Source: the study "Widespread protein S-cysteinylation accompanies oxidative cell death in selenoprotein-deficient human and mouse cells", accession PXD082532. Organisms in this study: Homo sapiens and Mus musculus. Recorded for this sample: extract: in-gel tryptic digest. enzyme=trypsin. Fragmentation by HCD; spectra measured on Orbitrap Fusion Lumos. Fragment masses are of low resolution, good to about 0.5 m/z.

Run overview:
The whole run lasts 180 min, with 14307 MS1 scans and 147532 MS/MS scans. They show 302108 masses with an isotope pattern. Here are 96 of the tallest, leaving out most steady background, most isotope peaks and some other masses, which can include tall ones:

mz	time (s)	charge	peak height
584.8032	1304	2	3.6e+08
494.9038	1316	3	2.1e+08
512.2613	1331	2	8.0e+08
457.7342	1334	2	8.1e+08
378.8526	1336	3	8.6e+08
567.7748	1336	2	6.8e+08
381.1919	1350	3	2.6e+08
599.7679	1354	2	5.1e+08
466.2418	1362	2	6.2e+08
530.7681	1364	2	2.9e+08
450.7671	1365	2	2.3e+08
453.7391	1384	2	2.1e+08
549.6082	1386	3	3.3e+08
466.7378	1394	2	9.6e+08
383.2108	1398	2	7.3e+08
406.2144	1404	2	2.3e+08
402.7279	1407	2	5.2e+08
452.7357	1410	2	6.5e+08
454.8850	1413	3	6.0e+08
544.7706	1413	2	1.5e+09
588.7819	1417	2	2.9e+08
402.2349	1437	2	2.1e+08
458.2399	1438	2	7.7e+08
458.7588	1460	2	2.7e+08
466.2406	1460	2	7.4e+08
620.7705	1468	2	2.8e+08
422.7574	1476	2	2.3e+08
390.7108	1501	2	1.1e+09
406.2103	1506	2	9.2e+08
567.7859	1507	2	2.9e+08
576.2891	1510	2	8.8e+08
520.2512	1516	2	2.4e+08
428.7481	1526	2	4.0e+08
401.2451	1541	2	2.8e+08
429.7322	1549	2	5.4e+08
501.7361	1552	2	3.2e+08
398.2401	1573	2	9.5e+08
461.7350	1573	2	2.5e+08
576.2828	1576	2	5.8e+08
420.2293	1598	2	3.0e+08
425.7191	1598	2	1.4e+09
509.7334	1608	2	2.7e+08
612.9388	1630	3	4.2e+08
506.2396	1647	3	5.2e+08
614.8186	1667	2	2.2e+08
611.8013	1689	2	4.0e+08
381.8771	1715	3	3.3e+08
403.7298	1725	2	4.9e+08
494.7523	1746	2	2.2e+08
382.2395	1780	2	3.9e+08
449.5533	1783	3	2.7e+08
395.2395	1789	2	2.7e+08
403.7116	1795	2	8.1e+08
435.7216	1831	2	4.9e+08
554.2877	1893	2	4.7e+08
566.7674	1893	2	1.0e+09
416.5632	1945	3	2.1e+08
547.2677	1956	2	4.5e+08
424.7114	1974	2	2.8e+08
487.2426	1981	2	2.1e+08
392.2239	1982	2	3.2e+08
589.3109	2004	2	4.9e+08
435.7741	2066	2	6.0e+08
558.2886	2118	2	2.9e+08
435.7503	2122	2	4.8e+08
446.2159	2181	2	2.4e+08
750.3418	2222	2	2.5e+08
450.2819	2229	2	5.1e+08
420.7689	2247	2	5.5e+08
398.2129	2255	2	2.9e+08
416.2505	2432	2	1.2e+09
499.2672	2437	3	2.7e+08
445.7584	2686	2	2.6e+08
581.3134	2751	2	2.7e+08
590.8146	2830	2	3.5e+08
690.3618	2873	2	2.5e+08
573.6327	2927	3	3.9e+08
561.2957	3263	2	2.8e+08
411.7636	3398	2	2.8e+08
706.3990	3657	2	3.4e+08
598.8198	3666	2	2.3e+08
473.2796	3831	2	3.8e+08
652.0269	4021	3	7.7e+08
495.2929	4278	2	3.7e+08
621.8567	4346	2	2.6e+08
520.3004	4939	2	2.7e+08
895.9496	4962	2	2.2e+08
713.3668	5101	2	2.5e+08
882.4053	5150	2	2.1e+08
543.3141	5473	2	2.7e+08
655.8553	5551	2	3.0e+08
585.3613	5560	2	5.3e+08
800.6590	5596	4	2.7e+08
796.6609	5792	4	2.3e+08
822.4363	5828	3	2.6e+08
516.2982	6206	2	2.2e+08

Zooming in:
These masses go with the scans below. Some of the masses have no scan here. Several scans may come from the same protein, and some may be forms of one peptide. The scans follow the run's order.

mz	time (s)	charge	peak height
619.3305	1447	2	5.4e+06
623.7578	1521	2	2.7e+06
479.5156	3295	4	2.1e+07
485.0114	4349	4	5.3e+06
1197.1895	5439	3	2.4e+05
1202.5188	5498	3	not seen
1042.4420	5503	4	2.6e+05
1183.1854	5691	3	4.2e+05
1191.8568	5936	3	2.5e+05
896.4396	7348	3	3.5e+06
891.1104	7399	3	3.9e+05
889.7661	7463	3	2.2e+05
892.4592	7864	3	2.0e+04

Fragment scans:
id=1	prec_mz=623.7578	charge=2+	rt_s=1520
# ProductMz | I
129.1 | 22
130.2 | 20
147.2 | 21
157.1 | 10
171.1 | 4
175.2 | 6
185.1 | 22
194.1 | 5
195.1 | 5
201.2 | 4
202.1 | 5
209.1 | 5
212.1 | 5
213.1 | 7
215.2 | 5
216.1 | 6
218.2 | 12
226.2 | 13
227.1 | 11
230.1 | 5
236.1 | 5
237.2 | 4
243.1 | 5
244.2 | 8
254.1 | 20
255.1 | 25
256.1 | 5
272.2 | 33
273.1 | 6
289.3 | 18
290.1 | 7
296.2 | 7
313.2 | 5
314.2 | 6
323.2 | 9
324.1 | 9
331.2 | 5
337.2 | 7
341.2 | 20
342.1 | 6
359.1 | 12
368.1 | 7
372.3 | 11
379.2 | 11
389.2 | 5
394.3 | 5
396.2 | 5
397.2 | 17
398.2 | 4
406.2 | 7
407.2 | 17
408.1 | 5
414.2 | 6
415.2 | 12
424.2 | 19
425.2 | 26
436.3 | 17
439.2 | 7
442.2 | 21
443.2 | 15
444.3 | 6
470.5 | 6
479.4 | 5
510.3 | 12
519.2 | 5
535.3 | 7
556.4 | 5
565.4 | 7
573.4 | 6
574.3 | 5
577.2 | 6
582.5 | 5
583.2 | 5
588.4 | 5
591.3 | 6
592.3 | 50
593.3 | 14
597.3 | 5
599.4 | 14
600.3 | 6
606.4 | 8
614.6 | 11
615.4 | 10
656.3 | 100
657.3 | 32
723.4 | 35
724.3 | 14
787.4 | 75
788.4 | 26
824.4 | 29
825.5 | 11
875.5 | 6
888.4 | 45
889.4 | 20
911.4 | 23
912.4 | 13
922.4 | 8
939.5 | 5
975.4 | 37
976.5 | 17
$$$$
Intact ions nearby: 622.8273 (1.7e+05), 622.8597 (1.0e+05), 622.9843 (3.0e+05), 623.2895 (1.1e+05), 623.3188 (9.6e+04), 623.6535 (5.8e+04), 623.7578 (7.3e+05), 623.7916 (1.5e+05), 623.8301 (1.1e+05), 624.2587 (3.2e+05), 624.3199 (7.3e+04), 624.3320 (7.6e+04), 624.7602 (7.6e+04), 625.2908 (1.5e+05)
Peak identities: 656.3 = y6, 787.4 = y7, 888.4 = y8, 975.4 = y9, 272.2 = b2, 657.3 = y6 iso1, 788.4 = y7 iso1, 255.1 = b2-NH3, 129.1 = y1-H2O, 147.2 = y1, 442.2 = b4-H2O, 254.1 = b2-H2O, 889.4 = y8 iso1, 341.2 = b3-H2O, 289.3 = y3, 436.3 = y4, 976.5 = y9 iso1, 599.4 = y5, 359.1 = b3, 218.2 = y2, 244.2 = a2, 600.3 = y5 iso1, 591.3 = b5, 331.2 = a3, 201.2 = y2-NH3
Top candidate: (ac)-DNSTMGYM(ox)AAK [65%] or something unlisted [35%]

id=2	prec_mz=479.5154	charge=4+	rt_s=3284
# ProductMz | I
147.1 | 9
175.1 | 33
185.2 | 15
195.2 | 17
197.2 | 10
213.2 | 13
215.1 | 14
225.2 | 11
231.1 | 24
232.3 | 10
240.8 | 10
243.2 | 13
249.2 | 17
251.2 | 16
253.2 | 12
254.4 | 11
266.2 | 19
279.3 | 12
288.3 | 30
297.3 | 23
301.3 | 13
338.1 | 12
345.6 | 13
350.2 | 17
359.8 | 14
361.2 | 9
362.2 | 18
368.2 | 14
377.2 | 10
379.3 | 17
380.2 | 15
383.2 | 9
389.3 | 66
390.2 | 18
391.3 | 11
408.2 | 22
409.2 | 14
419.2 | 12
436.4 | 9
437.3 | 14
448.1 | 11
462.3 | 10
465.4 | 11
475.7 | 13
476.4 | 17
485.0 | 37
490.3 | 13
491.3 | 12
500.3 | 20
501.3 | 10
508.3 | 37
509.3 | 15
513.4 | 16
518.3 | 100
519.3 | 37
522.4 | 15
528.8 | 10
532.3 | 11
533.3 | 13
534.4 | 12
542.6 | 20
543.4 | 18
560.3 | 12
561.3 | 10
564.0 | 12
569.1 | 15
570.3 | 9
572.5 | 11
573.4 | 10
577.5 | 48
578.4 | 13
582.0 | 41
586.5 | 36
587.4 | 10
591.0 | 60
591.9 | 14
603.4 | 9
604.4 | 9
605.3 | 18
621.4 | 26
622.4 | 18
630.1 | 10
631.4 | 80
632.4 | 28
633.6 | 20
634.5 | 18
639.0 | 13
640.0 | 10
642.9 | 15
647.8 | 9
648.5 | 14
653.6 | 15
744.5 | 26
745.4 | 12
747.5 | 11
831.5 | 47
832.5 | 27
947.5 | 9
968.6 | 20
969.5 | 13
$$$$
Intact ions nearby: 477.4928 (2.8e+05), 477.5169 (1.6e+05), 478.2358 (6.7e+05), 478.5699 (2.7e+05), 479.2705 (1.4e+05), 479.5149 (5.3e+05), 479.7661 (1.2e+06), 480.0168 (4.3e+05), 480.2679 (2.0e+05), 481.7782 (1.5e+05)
Peak identities: 518.3 = y4, 631.4 = y5, 389.3 = y3, 591.0 = y10²⁺, 577.5 = b10-H2O²⁺, 831.5 = y7, 582.0 = y10-H2O²⁺, 485.0 = y8²⁺, 508.3 = b4, 519.3 = y4 iso1, 586.5 = b10²⁺, 175.1 = y1, 632.4 = y5 iso1, 744.5 = y6, 621.4 = b5, 968.6 = y8, 500.3 = y4-H2O, 266.2 = b2, 390.2 = y3 iso1, 379.3 = b3, 642.9 = b11²⁺, 509.3 = b4 iso1, 368.2 = b6²⁺, 969.5 = y8 iso1, 490.3 = b4-H2O, 745.4 = y6 iso1, 361.2 = b3-H2O, 603.4 = b5-H2O, 947.5 = b8
Top candidate: KHLEINPDHSIIETLR [99%]

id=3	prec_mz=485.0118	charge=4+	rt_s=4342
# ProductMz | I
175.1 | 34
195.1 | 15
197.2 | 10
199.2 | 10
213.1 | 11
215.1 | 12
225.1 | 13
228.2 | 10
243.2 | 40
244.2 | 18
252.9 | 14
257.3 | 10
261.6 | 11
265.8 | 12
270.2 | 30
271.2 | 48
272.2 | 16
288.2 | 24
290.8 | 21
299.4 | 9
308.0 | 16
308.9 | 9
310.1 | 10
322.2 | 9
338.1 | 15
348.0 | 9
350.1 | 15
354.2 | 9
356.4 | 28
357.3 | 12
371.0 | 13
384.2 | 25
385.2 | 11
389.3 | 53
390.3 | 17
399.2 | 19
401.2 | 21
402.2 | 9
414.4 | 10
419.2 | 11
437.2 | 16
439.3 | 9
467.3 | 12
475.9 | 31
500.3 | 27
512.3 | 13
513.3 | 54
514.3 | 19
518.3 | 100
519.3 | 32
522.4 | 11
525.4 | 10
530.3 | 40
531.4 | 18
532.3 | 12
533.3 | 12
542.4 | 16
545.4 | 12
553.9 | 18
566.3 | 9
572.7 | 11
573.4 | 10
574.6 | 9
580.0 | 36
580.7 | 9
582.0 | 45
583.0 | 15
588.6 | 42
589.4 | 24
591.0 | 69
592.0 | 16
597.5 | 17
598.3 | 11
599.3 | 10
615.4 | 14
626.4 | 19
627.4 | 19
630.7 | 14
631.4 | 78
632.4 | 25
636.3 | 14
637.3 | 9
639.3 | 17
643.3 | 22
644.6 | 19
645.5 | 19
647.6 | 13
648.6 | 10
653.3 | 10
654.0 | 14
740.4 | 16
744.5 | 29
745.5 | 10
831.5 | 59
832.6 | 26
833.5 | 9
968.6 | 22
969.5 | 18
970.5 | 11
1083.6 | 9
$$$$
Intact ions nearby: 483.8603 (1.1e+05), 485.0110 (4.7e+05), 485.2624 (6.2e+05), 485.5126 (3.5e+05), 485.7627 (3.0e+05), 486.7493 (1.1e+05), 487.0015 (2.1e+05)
Compared with scan 2, this peptide measures about 21.99 Da heavier. Recurring here: that scan's y1, y3, y4, y5, y6, y7, y8 and y10²⁺. Moved by the same mass, divided by the ion's charge: that scan's b4 to 530.3, b5 to 643.3, b10²⁺ to 597.5, b11²⁺ to 654.0.
Peak identities: 518.3 = y4, 631.4 = y5, 591.0 = y10²⁺, 831.5 = y7, 513.3 = b4-NH3, 389.3 = y3, 271.2 = y2-NH3, 588.6 = b15³⁺ or b10-H2O²⁺, 530.3 = b4, 175.1 = y1, 519.3 = y4 iso1, 270.2 = y2-H2O, 744.5 = y6, 500.3 = y4-H2O, 832.6 = y7 iso1, 632.4 = y5 iso1, 288.2 = y2, 968.6 = y8, 643.3 = b5, 626.4 = b5-NH3, 514.3 = b4-NH3 iso1, 531.4 = b4 iso1, 553.9 = b9²⁺, 390.3 = y3 iso1, 597.5 = b10²⁺, 542.4 = y9²⁺, 740.4 = b6-NH3, 654.0 = b11²⁺, 512.3 = b4-H2O, 265.8 = b4²⁺, 745.5 = y6 iso1, 322.2 = b5²⁺, 1083.6 = y9
Top candidate: KHLEINPDHSIIETLR and a sodium ion in place of a proton (+21.982 Da), position not fixed by the fragments [90%]

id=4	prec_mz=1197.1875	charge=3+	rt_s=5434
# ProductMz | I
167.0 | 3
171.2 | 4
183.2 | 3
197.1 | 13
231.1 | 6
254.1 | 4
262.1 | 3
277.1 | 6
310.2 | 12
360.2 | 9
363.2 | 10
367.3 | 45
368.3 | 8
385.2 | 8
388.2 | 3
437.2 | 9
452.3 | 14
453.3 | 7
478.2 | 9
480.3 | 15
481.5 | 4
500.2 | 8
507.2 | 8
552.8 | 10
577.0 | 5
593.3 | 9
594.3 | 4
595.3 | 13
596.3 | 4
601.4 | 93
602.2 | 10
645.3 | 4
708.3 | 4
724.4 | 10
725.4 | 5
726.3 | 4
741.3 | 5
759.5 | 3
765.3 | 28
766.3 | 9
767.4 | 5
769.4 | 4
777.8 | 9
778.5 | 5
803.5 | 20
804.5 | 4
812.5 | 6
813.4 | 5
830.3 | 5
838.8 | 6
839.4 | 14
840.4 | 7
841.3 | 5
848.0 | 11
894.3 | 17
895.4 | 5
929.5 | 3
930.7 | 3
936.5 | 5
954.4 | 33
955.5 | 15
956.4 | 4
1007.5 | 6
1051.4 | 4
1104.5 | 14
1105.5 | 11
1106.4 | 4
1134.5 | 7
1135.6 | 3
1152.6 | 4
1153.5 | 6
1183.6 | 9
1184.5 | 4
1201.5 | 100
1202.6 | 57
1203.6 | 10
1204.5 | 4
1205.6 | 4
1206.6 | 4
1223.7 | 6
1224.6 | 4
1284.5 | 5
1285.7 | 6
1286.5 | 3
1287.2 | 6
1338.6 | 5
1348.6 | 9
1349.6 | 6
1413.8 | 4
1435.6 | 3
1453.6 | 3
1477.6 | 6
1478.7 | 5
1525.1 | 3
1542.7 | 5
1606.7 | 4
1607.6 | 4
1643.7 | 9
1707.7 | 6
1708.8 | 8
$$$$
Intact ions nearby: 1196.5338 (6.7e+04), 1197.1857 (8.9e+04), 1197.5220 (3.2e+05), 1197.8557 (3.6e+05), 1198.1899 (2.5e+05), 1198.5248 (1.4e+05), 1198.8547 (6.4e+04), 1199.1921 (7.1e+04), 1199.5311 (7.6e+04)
Peak identities: 1201.5 = y11, 601.4 = y11²⁺, 1202.6 = y11 iso1, 367.3 = b4, 954.4 = b9, 765.3 = y7, 894.3 = y8, 480.3 = b5, 955.5 = b9 iso1, 452.3 = a5, 1104.5 = y10, 839.4 = b8, 197.1 = b2, 595.3 = b6, 310.2 = b3, 848.0 = b17-H2O²⁺, 1105.5 = y10 iso1, 552.8 = y10²⁺, 363.2 = y3, 724.4 = b7, 478.2 = y4, 593.3 = y5, 1348.6 = y12, 1183.6 = y11-H2O, 777.8 = b15²⁺, 766.3 = y7 iso1, 368.3 = b4 iso1, 840.4 = b8 iso1, 1134.5 = b11-H2O, 1223.7 = b12, 1707.7 = y15, 1007.5 = y9, 1477.6 = y13, 1349.6 = y12 iso1, 725.4 = b7 iso1, 895.4 = y8 iso1, 1338.6 = b13, 1478.7 = y13 iso1, 596.3 = b6 iso1, 594.3 = y5 iso1, 1152.6 = b11, 1205.6 = b12-H2O, 1607.6 = y14 iso1, 1051.4 = b10, 1606.7 = y14, 481.5 = b5 iso1, 1206.6 = b12-H2O iso1, 708.3 = y6, 1224.6 = b12 iso1, 1135.6 = b11-H2O iso1, 1453.6 = b14, 1435.6 = b14-H2O, 262.1 = y2
Top candidate: (+26)-LGLGIDEDDPTADDTSAAVTEEM(ox)PPLEGDDDTSR [90%]

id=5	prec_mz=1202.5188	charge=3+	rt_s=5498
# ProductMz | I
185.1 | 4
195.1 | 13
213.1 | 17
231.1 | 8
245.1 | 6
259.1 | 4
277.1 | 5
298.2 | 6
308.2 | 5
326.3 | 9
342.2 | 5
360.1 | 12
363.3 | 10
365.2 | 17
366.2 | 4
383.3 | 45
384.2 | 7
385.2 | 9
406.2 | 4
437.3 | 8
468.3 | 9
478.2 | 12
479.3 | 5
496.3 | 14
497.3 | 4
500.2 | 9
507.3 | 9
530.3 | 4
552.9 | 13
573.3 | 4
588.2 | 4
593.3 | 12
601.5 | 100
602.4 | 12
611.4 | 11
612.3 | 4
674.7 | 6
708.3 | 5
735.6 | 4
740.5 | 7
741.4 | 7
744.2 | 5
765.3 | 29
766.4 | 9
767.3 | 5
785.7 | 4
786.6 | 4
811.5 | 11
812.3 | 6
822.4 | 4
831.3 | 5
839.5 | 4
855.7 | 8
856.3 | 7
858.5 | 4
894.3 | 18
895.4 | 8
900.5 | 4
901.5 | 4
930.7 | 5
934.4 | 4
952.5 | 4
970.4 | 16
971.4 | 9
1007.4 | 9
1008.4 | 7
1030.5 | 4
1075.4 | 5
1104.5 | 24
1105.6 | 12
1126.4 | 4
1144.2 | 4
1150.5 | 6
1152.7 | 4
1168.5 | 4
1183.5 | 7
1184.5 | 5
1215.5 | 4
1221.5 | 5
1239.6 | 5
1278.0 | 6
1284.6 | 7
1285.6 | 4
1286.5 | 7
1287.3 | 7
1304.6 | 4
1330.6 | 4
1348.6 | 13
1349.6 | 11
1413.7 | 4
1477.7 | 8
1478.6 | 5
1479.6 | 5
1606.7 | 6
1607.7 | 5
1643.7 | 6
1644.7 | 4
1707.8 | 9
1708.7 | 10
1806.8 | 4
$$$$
Against scan 4, this peptide measures about 15.99 Da heavier. Recurring here: that scan's y9, y10, y10²⁺, y11²⁺, y12, y13, y14 and y15. Moved by the same mass: scan 4's b2 to 213.1, b3 to 326.3, b4 to 383.3, b5 to 496.3, b6 to 611.4.
Peak identities: 601.5 = y11²⁺, 383.3 = b4, 765.3 = y7, 1104.5 = y10, 894.3 = y8, 213.1 = b2, 365.2 = b4-H2O, 970.4 = b9, 496.3 = b5, 1348.6 = y12, 552.9 = y10²⁺, 195.1 = b2-H2O, 478.2 = y4, 593.3 = y5 or b6-H2O, 1105.6 = y10 iso1, 611.4 = b6, 1349.6 = y12 iso1, 1708.7 = y15 iso1, 363.3 = y3, 766.4 = y7 iso1, 468.3 = a5, 326.3 = b3, 971.4 = b9 iso1, 1007.4 = y9, 1707.8 = y15, 895.4 = y8 iso1, 1477.7 = y13, 1183.5 = y11-H2O, 740.5 = b7, 384.2 = b4 iso1, 1150.5 = b11-H2O, 245.1 = y2-NH3, 298.2 = a3, 1606.7 = y14, 1239.6 = b12, 308.2 = b3-H2O, 1607.7 = y14 iso1, 1478.6 = y13 iso1, 1221.5 = b12-H2O, 708.3 = y6, 1126.4 = y21²⁺, 1168.5 = b11, 185.1 = a2, 952.5 = b9-H2O, 612.3 = b6 iso1, 900.5 = b18²⁺, 1806.8 = y16, 366.2 = b4-H2O iso1, 497.3 = b5 iso1, 1330.6 = y12-H2O
Top candidate: (ac)-LGLGIDEDDPTADDTSAAVTEEM(ox)PPLEGDDDTSR [90%]

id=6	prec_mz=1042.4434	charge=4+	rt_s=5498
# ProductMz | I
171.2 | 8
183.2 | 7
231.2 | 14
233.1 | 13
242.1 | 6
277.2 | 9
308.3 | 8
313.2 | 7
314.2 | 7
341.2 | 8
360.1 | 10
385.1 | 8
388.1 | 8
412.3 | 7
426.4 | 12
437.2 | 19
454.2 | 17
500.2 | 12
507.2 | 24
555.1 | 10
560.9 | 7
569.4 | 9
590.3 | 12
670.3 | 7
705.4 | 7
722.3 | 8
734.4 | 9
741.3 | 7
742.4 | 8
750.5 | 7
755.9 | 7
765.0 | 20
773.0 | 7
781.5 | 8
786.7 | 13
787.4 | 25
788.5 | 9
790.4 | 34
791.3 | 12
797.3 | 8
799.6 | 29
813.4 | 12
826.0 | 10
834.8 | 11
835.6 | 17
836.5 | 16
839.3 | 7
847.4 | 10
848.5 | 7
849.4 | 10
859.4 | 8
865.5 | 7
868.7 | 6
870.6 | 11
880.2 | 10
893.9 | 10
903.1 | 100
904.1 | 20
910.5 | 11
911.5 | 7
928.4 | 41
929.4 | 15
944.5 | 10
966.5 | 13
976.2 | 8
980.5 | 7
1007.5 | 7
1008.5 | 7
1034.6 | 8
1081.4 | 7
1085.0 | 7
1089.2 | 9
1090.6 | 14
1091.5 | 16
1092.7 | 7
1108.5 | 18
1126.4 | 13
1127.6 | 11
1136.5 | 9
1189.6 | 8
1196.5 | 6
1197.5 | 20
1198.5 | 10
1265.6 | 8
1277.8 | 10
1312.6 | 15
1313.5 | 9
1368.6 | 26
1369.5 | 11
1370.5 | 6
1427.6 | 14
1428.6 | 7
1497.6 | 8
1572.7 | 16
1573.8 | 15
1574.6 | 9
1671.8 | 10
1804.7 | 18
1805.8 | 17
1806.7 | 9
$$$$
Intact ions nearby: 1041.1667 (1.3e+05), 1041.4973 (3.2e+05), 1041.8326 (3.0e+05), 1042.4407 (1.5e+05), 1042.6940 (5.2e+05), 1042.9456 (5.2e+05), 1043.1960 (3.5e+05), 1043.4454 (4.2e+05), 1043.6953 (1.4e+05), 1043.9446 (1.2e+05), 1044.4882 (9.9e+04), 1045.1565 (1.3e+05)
Peak identities: 903.1 = y16²⁺, 928.4 = b9, 1368.6 = y12, 1197.5 = b12, 1804.7 = y16, 1108.5 = b22²⁺ or b11-H2O, 454.2 = b5, 1805.8 = y16 iso1, 929.4 = b9 iso1, 1312.6 = b13, 1427.6 = b14, 966.5 = y8, 233.1 = y2, 1126.4 = b11, 813.4 = b8, 910.5 = b9-H2O, 1127.6 = b11 iso1, 1369.5 = y12 iso1, 1198.5 = b12 iso1, 1313.5 = b13 iso1, 569.4 = b6, 1497.6 = y13, 341.2 = b4, 313.2 = a4, 1007.5 = b10-H2O, 1081.4 = y9, 911.5 = b9-H2O iso1
Top candidate: LGLGIDEDDPTADDTSAAVTEEM(ox)PPLEGDDDTSRMEEVD [99%]

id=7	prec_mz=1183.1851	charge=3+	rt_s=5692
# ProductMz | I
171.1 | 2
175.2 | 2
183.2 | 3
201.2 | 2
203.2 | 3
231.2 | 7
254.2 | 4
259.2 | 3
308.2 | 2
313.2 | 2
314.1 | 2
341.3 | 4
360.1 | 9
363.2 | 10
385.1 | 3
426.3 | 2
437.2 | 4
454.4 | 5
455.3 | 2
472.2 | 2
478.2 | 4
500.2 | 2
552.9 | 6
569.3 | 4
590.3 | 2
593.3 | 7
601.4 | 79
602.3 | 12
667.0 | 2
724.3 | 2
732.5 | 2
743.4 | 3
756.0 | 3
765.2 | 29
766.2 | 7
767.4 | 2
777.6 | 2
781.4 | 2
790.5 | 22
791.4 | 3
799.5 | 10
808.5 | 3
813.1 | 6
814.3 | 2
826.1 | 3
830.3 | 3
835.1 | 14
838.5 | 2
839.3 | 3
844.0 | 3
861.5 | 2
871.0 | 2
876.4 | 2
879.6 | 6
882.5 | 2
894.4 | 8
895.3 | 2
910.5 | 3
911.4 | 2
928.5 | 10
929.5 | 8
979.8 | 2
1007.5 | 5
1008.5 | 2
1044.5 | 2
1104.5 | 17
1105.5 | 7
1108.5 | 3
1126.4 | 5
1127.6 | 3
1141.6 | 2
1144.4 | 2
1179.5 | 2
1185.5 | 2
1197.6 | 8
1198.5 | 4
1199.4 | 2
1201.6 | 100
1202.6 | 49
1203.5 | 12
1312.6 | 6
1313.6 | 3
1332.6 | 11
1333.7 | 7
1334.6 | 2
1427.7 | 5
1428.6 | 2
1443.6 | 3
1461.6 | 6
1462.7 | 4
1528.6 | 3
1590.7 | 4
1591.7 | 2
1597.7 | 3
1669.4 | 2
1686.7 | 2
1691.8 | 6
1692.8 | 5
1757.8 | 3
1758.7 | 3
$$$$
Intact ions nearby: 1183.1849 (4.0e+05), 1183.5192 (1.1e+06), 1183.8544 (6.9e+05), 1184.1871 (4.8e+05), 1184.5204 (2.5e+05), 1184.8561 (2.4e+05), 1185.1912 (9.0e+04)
Compared with scan 4, this peptide measures about 42.01 Da lighter. Recurring here: that scan's y4, y5, y7, y8, y10, y10²⁺, y11 and y11²⁺.
Peak identities: 1201.6 = y11, 601.4 = y11²⁺, 1202.6 = y11 iso1, 765.2 = y7, 1104.5 = y10, 835.1 = b17-H2O²⁺, 1332.6 = y12, 928.5 = b9, 799.5 = b16-H2O²⁺, 363.2 = y3, 894.4 = y8, 1197.6 = b12, 929.5 = b9 iso1, 593.3 = y5, 766.2 = y7 iso1, 1105.5 = y10 iso1, 1333.7 = y12 iso1, 1312.6 = b13, 1461.6 = y13, 552.9 = y10²⁺, 1691.8 = y15, 1692.8 = y15 iso1, 1427.7 = b14, 454.4 = b5, 478.2 = y4, 1462.7 = y13 iso1, 341.3 = b4, 569.3 = b6, 1198.5 = b12 iso1, 1590.7 = y14, 1443.6 = y13-H2O, 844.0 = b17²⁺, 1313.6 = b13 iso1, 910.5 = b9-H2O, 1757.8 = b18, 1597.7 = b16-H2O, 1758.7 = b18 iso1, 1528.6 = b15, 895.3 = y8 iso1, 175.2 = y1, 876.4 = y8-H2O, 426.3 = a5, 171.1 = b2, 1591.7 = y14 iso1, 1686.7 = b17, 1428.6 = b14 iso1, 911.4 = b9-H2O iso1
Top candidate: LGLGIDEDDPTADDTSAAVTEEMPPLEGDDDTSR [99%]

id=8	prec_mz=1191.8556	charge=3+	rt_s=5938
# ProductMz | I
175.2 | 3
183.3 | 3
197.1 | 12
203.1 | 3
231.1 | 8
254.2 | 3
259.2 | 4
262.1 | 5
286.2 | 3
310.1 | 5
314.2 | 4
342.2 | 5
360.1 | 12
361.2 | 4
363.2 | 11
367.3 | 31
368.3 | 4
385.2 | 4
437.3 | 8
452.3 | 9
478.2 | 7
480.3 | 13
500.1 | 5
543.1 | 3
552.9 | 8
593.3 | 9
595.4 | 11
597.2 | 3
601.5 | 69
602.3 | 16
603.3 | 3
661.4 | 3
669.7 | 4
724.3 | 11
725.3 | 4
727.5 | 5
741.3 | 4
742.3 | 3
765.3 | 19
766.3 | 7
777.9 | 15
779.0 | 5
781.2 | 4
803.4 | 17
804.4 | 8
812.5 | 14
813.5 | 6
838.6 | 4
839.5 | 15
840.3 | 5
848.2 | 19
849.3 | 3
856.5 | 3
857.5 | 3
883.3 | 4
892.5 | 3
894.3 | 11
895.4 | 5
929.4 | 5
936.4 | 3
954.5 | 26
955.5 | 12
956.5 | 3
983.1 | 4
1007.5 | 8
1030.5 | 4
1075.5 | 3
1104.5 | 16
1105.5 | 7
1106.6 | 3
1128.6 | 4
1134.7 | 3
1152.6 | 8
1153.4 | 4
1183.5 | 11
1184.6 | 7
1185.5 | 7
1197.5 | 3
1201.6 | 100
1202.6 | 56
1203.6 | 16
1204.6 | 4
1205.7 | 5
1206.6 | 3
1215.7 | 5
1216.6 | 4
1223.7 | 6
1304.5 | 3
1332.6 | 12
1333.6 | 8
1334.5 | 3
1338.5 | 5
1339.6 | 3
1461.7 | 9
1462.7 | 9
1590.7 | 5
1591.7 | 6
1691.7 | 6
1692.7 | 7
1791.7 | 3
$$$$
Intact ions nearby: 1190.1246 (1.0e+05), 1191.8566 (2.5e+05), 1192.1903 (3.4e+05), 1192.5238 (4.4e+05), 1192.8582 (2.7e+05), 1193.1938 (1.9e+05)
Against scan 4, this peptide measures about 16.00 Da lighter. Recurring here: scan 4's y4, y5, y7, y8, y9, y10, y11 and y11²⁺. Moved by the same mass: that scan's y12 to 1332.6, y13 to 1461.7, y14 to 1590.7, y15 to 1691.7.
Peak identities: 1201.6 = y11, 601.5 = y11²⁺, 1202.6 = y11 iso1, 367.3 = b4, 954.5 = b9, 765.3 = y7, 848.2 = b17-H2O²⁺, 1104.5 = y10, 839.5 = b8, 777.9 = b15²⁺, 480.3 = b5, 1332.6 = y12, 197.1 = b2, 955.5 = b9 iso1, 724.3 = b7, 1183.5 = y11-H2O, 894.3 = y8, 363.2 = y3, 595.4 = b6, 452.3 = a5, 1461.7 = y13, 1462.7 = y13 iso1, 593.3 = y5, 1333.6 = y12 iso1, 1152.6 = b11, 1007.5 = y9, 766.3 = y7 iso1, 1692.7 = y15 iso1, 478.2 = y4, 1105.5 = y10 iso1, 1591.7 = y14 iso1, 1691.7 = y15, 1223.7 = b12, 840.3 = b8 iso1, 1590.7 = y14, 895.4 = y8 iso1, 1205.7 = b12-H2O, 262.1 = y2, 1153.4 = b11 iso1, 725.3 = b7 iso1, 368.3 = b4 iso1, 892.5 = b18²⁺, 175.2 = y1, 1206.6 = b12-H2O iso1
Top candidate: (+26)-LGLGIDEDDPTADDTSAAVTEEMPPLEGDDDTSR [90%]

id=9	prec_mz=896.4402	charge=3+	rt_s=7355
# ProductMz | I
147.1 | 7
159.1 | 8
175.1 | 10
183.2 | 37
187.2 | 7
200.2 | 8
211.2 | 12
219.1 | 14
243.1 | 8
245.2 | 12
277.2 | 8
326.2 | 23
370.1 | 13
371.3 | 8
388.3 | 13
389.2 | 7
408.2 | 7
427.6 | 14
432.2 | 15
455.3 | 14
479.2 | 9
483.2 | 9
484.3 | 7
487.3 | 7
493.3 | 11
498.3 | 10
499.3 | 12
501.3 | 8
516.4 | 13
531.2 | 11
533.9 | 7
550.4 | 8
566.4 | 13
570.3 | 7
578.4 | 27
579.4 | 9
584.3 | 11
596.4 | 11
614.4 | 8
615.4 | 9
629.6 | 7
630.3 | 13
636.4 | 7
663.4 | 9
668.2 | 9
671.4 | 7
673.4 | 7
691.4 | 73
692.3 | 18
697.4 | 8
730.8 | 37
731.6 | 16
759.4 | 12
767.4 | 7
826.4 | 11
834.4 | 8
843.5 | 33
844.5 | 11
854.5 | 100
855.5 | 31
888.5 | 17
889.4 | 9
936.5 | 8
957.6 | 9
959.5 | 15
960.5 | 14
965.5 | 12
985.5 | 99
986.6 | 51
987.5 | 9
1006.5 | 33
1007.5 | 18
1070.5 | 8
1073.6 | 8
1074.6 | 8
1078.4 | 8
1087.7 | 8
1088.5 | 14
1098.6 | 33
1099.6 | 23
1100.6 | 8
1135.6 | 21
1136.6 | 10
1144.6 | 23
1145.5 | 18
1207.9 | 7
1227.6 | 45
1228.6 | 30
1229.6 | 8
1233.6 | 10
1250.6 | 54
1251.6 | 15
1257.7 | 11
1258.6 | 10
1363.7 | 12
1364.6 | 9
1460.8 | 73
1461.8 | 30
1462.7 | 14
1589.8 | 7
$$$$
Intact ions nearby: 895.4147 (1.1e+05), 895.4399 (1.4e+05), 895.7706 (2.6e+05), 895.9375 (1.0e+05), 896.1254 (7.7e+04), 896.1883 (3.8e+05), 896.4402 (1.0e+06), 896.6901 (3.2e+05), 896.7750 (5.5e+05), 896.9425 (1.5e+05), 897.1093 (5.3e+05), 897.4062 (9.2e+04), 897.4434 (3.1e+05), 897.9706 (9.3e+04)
Peak identities: 854.5 = b7, 985.5 = b8, 1460.8 = y11, 691.4 = b6, 1250.6 = y9, 986.6 = b8 iso1, 1227.6 = b10, 730.8 = y11²⁺, 843.5 = y6, 1098.6 = b9, 1006.5 = y7, 855.5 = b7 iso1, 1461.8 = y11 iso1, 1228.6 = b10 iso1, 578.4 = b5, 1099.6 = b9 iso1, 1135.6 = y8, 692.3 = b6 iso1, 1007.5 = y7 iso1, 1251.6 = y9 iso1, 219.1 = b2-H2O, 516.4 = y4, 388.3 = y3, 1363.7 = y10, 499.3 = y4-NH3, 844.5 = y6 iso1, 493.3 = b8²⁺, 826.4 = y6-NH3 or a7, 498.3 = y4-H2O, 1233.6 = y9-NH3, 1136.6 = y8 iso1, 479.2 = b4, 615.4 = y5, 579.4 = b5 iso1, 1364.6 = y10 iso1, 614.4 = b10²⁺, 1070.5 = a9, 147.1 = y1, 1589.8 = y12
Top candidate: (ac)-HGLEVIYMIEPIDEYC(nem)VQQLK [55%] or something unlisted [45%]

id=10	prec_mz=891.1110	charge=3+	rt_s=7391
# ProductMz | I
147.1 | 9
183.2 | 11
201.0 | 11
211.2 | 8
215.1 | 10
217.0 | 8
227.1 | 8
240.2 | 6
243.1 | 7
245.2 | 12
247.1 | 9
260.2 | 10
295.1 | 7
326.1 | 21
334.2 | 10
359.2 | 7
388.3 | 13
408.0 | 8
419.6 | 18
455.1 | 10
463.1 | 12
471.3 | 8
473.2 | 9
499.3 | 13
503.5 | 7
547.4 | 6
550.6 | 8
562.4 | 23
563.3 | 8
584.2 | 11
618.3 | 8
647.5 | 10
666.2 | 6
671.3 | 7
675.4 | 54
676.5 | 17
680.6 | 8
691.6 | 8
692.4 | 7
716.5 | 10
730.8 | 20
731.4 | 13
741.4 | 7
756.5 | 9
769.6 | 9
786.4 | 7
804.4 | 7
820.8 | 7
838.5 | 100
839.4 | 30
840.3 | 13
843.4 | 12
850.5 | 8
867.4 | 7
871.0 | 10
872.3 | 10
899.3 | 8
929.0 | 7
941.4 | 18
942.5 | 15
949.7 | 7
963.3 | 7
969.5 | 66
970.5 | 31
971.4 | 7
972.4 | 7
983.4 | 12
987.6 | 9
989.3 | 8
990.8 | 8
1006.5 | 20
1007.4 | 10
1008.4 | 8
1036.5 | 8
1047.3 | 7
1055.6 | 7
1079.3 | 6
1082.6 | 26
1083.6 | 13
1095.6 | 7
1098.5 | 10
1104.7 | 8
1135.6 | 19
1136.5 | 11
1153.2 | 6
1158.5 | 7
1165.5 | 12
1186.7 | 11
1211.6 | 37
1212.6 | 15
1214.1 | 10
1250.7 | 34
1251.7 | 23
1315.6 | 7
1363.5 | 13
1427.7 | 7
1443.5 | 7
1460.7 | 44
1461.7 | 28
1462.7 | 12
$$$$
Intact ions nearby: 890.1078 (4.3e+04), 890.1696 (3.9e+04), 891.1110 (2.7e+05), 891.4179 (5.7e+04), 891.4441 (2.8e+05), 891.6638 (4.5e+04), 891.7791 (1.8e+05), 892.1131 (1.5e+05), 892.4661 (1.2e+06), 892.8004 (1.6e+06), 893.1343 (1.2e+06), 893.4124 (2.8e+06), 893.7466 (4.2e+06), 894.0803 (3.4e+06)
Peak identities: 838.5 = b7, 969.5 = b8, 675.4 = b6, 1460.7 = y11, 1211.6 = b10, 1250.7 = y9, 970.5 = b8 iso1, 839.4 = b7 iso1, 1461.7 = y11 iso1, 1082.6 = b9, 562.4 = b5, 1251.7 = y9 iso1, 730.8 = y11²⁺, 1006.5 = y7, 1135.6 = y8, 419.6 = b7²⁺, 676.5 = b6 iso1, 1212.6 = b10 iso1, 388.3 = y3, 1363.5 = y10, 1083.6 = b9 iso1, 499.3 = y4-NH3, 843.4 = y6, 1136.5 = y8 iso1, 260.2 = y2, 1007.4 = y7 iso1, 334.2 = b3, 147.1 = y1, 563.3 = b5 iso1, 243.1 = y2-NH3, 786.4 = y12-H2O²⁺, 1055.6 = y16²⁺
Top candidate: (+26)-HGLEVIYMIEPIDEYC(nem)VQQLK [75%] or something unlisted [25%]

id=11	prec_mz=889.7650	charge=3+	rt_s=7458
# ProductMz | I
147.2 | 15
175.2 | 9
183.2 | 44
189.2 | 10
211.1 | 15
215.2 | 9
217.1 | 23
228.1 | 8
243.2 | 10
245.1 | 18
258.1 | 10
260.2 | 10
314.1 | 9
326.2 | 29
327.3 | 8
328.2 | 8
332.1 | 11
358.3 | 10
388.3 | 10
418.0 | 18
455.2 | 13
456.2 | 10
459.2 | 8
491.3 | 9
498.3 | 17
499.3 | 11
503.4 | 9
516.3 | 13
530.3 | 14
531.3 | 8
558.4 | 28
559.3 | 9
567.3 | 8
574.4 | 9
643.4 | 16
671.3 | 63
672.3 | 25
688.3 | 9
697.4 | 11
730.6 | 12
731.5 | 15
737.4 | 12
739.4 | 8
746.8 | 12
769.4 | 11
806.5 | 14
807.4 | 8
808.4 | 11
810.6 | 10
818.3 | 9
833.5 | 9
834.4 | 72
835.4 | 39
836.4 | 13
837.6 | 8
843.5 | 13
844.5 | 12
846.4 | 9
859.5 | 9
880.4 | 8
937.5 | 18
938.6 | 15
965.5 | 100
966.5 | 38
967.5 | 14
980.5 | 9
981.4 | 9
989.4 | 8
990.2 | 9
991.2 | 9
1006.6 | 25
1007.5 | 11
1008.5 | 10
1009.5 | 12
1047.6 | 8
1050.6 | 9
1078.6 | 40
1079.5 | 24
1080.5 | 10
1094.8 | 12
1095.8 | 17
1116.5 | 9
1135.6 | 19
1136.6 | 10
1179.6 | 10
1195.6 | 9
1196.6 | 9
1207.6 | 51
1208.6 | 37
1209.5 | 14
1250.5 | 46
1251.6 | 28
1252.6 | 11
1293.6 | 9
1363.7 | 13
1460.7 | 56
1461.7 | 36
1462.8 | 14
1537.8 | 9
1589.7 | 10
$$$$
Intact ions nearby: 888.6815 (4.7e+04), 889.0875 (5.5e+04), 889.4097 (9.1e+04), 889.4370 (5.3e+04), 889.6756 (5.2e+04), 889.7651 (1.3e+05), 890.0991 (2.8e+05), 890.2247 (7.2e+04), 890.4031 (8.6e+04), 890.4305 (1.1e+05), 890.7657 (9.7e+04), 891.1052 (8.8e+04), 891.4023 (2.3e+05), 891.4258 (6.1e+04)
Peak identities: 965.5 = b8, 834.4 = b7, 671.3 = b6, 1460.7 = y11, 1207.6 = b10, 1250.5 = y9, 1078.6 = b9, 835.4 = b7 iso1, 966.5 = b8 iso1, 1208.6 = b10 iso1, 1461.7 = y11 iso1, 1251.6 = y9 iso1, 558.4 = b5, 672.3 = b6 iso1, 1006.6 = y7, 1079.5 = b9 iso1, 1135.6 = y8, 418.0 = b7²⁺, 937.5 = a8, 498.3 = y4-H2O, 643.4 = a6, 147.2 = y1, 530.3 = a5, 843.5 = y6, 1363.7 = y10, 516.3 = y4, 1007.5 = y7 iso1, 243.2 = y2-NH3, 1589.7 = y12, 260.2 = y2, 1136.6 = y8 iso1, 388.3 = y3, 559.3 = b5 iso1, 1195.6 = b19-H2O²⁺, 1050.6 = a9, 459.2 = b4
Top candidate: HGLEVIYMIEPIDEYC(nem)VQQLK plus a sodium ion in place of a proton (+21.982 Da), site not determined [90%]

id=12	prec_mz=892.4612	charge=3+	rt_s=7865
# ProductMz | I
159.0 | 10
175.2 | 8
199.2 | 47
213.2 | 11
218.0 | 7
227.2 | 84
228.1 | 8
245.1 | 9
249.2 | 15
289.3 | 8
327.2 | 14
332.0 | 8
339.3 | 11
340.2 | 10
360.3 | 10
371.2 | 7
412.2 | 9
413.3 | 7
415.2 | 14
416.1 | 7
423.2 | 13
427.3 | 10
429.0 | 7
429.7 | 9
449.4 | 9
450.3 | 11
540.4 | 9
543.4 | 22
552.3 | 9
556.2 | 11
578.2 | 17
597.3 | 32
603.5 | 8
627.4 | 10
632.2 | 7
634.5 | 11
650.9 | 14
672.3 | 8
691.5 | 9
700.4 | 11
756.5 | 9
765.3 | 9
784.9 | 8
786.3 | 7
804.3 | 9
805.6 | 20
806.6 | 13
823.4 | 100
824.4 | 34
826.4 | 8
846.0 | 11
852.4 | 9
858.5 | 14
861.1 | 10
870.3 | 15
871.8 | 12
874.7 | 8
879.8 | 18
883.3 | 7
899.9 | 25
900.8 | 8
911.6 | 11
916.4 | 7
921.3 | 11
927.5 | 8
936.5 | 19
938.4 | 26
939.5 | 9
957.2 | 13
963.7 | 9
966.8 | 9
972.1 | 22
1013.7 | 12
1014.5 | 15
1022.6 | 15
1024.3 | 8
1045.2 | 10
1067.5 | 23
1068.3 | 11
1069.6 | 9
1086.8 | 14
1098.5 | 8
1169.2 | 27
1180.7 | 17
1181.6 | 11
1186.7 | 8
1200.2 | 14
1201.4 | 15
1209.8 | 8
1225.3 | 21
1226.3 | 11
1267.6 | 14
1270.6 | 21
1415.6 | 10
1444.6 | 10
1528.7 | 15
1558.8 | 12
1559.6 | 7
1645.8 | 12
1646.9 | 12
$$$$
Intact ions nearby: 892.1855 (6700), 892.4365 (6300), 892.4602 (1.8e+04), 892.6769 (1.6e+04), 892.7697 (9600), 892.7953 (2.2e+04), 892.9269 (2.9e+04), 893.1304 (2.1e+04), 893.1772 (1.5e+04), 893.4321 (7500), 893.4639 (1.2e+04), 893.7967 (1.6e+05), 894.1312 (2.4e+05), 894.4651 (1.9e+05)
Peak identities: 823.4 = y7, 227.2 = b2, 199.2 = a2, 824.4 = y7 iso1, 938.4 = y8, 1067.5 = y9, 972.1 = y18²⁺, 1225.3 = y22²⁺, 936.5 = y17²⁺, 879.8 = y16²⁺, 1180.7 = y10, 1022.6 = y19²⁺, 249.2 = y4²⁺, 1267.6 = y11, 1558.8 = y14, 1645.8 = y15, 1646.9 = y15 iso1, 1181.6 = y10 iso1, 634.5 = y11²⁺, 1068.3 = y9 iso1, 360.3 = y3, 412.2 = y7²⁺, 939.5 = y8 iso1, 175.2 = y1, 1186.7 = b11-H2O, 632.2 = b5, 786.3 = b7-H2O, 1559.6 = y14 iso1
Top candidate: ILLYETALLSSGFSLEDPQTHANR [99%]

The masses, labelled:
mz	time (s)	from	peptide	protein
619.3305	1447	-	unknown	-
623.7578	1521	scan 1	(ac)-DNSTMGYM(ox)AAK (uncertain)	HSP90AA1, if the peptide is right
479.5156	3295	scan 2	KHLEINPDHSIIETLR	HSP90AA1
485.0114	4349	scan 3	KHLEINPDHSIIETLR and a sodium ion in place of a proton (+21.982 Da), position not fixed by the fragments	HSP90AA1
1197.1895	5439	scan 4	(+26)-LGLGIDEDDPTADDTSAAVTEEM(ox)PPLEGDDDTSR	HSP90AA1
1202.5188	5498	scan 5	(ac)-LGLGIDEDDPTADDTSAAVTEEM(ox)PPLEGDDDTSR	HSP90AA1
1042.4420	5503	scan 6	LGLGIDEDDPTADDTSAAVTEEM(ox)PPLEGDDDTSRMEEVD	HSP90AA1
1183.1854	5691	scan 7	LGLGIDEDDPTADDTSAAVTEEMPPLEGDDDTSR	HSP90AA1
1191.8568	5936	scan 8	(+26)-LGLGIDEDDPTADDTSAAVTEEMPPLEGDDDTSR	HSP90AA1
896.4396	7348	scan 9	(ac)-HGLEVIYMIEPIDEYC(nem)VQQLK (uncertain)	HSP90AA1, if the peptide is right
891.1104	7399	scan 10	(+26)-HGLEVIYMIEPIDEYC(nem)VQQLK (uncertain)	HSP90AA1, if the peptide is right
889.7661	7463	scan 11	HGLEVIYMIEPIDEYC(nem)VQQLK + a sodium ion in place of a proton (+21.982 Da) (site open)	HSP90AA1
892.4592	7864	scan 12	ILLYETALLSSGFSLEDPQTHANR	HSP90AA1

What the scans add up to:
- Scans 2, 3, 4, 5, 6, 7, 8, 11 and 12: 5 peptides of Heat shock protein HSP 90-alpha (HSP90AA1, P07900, Homo sapiens). These scans cover residues 514-534, 632-647, 664-687 and 694-732 of its 732 residues. Scans 1, 9 and 10 may belong here too.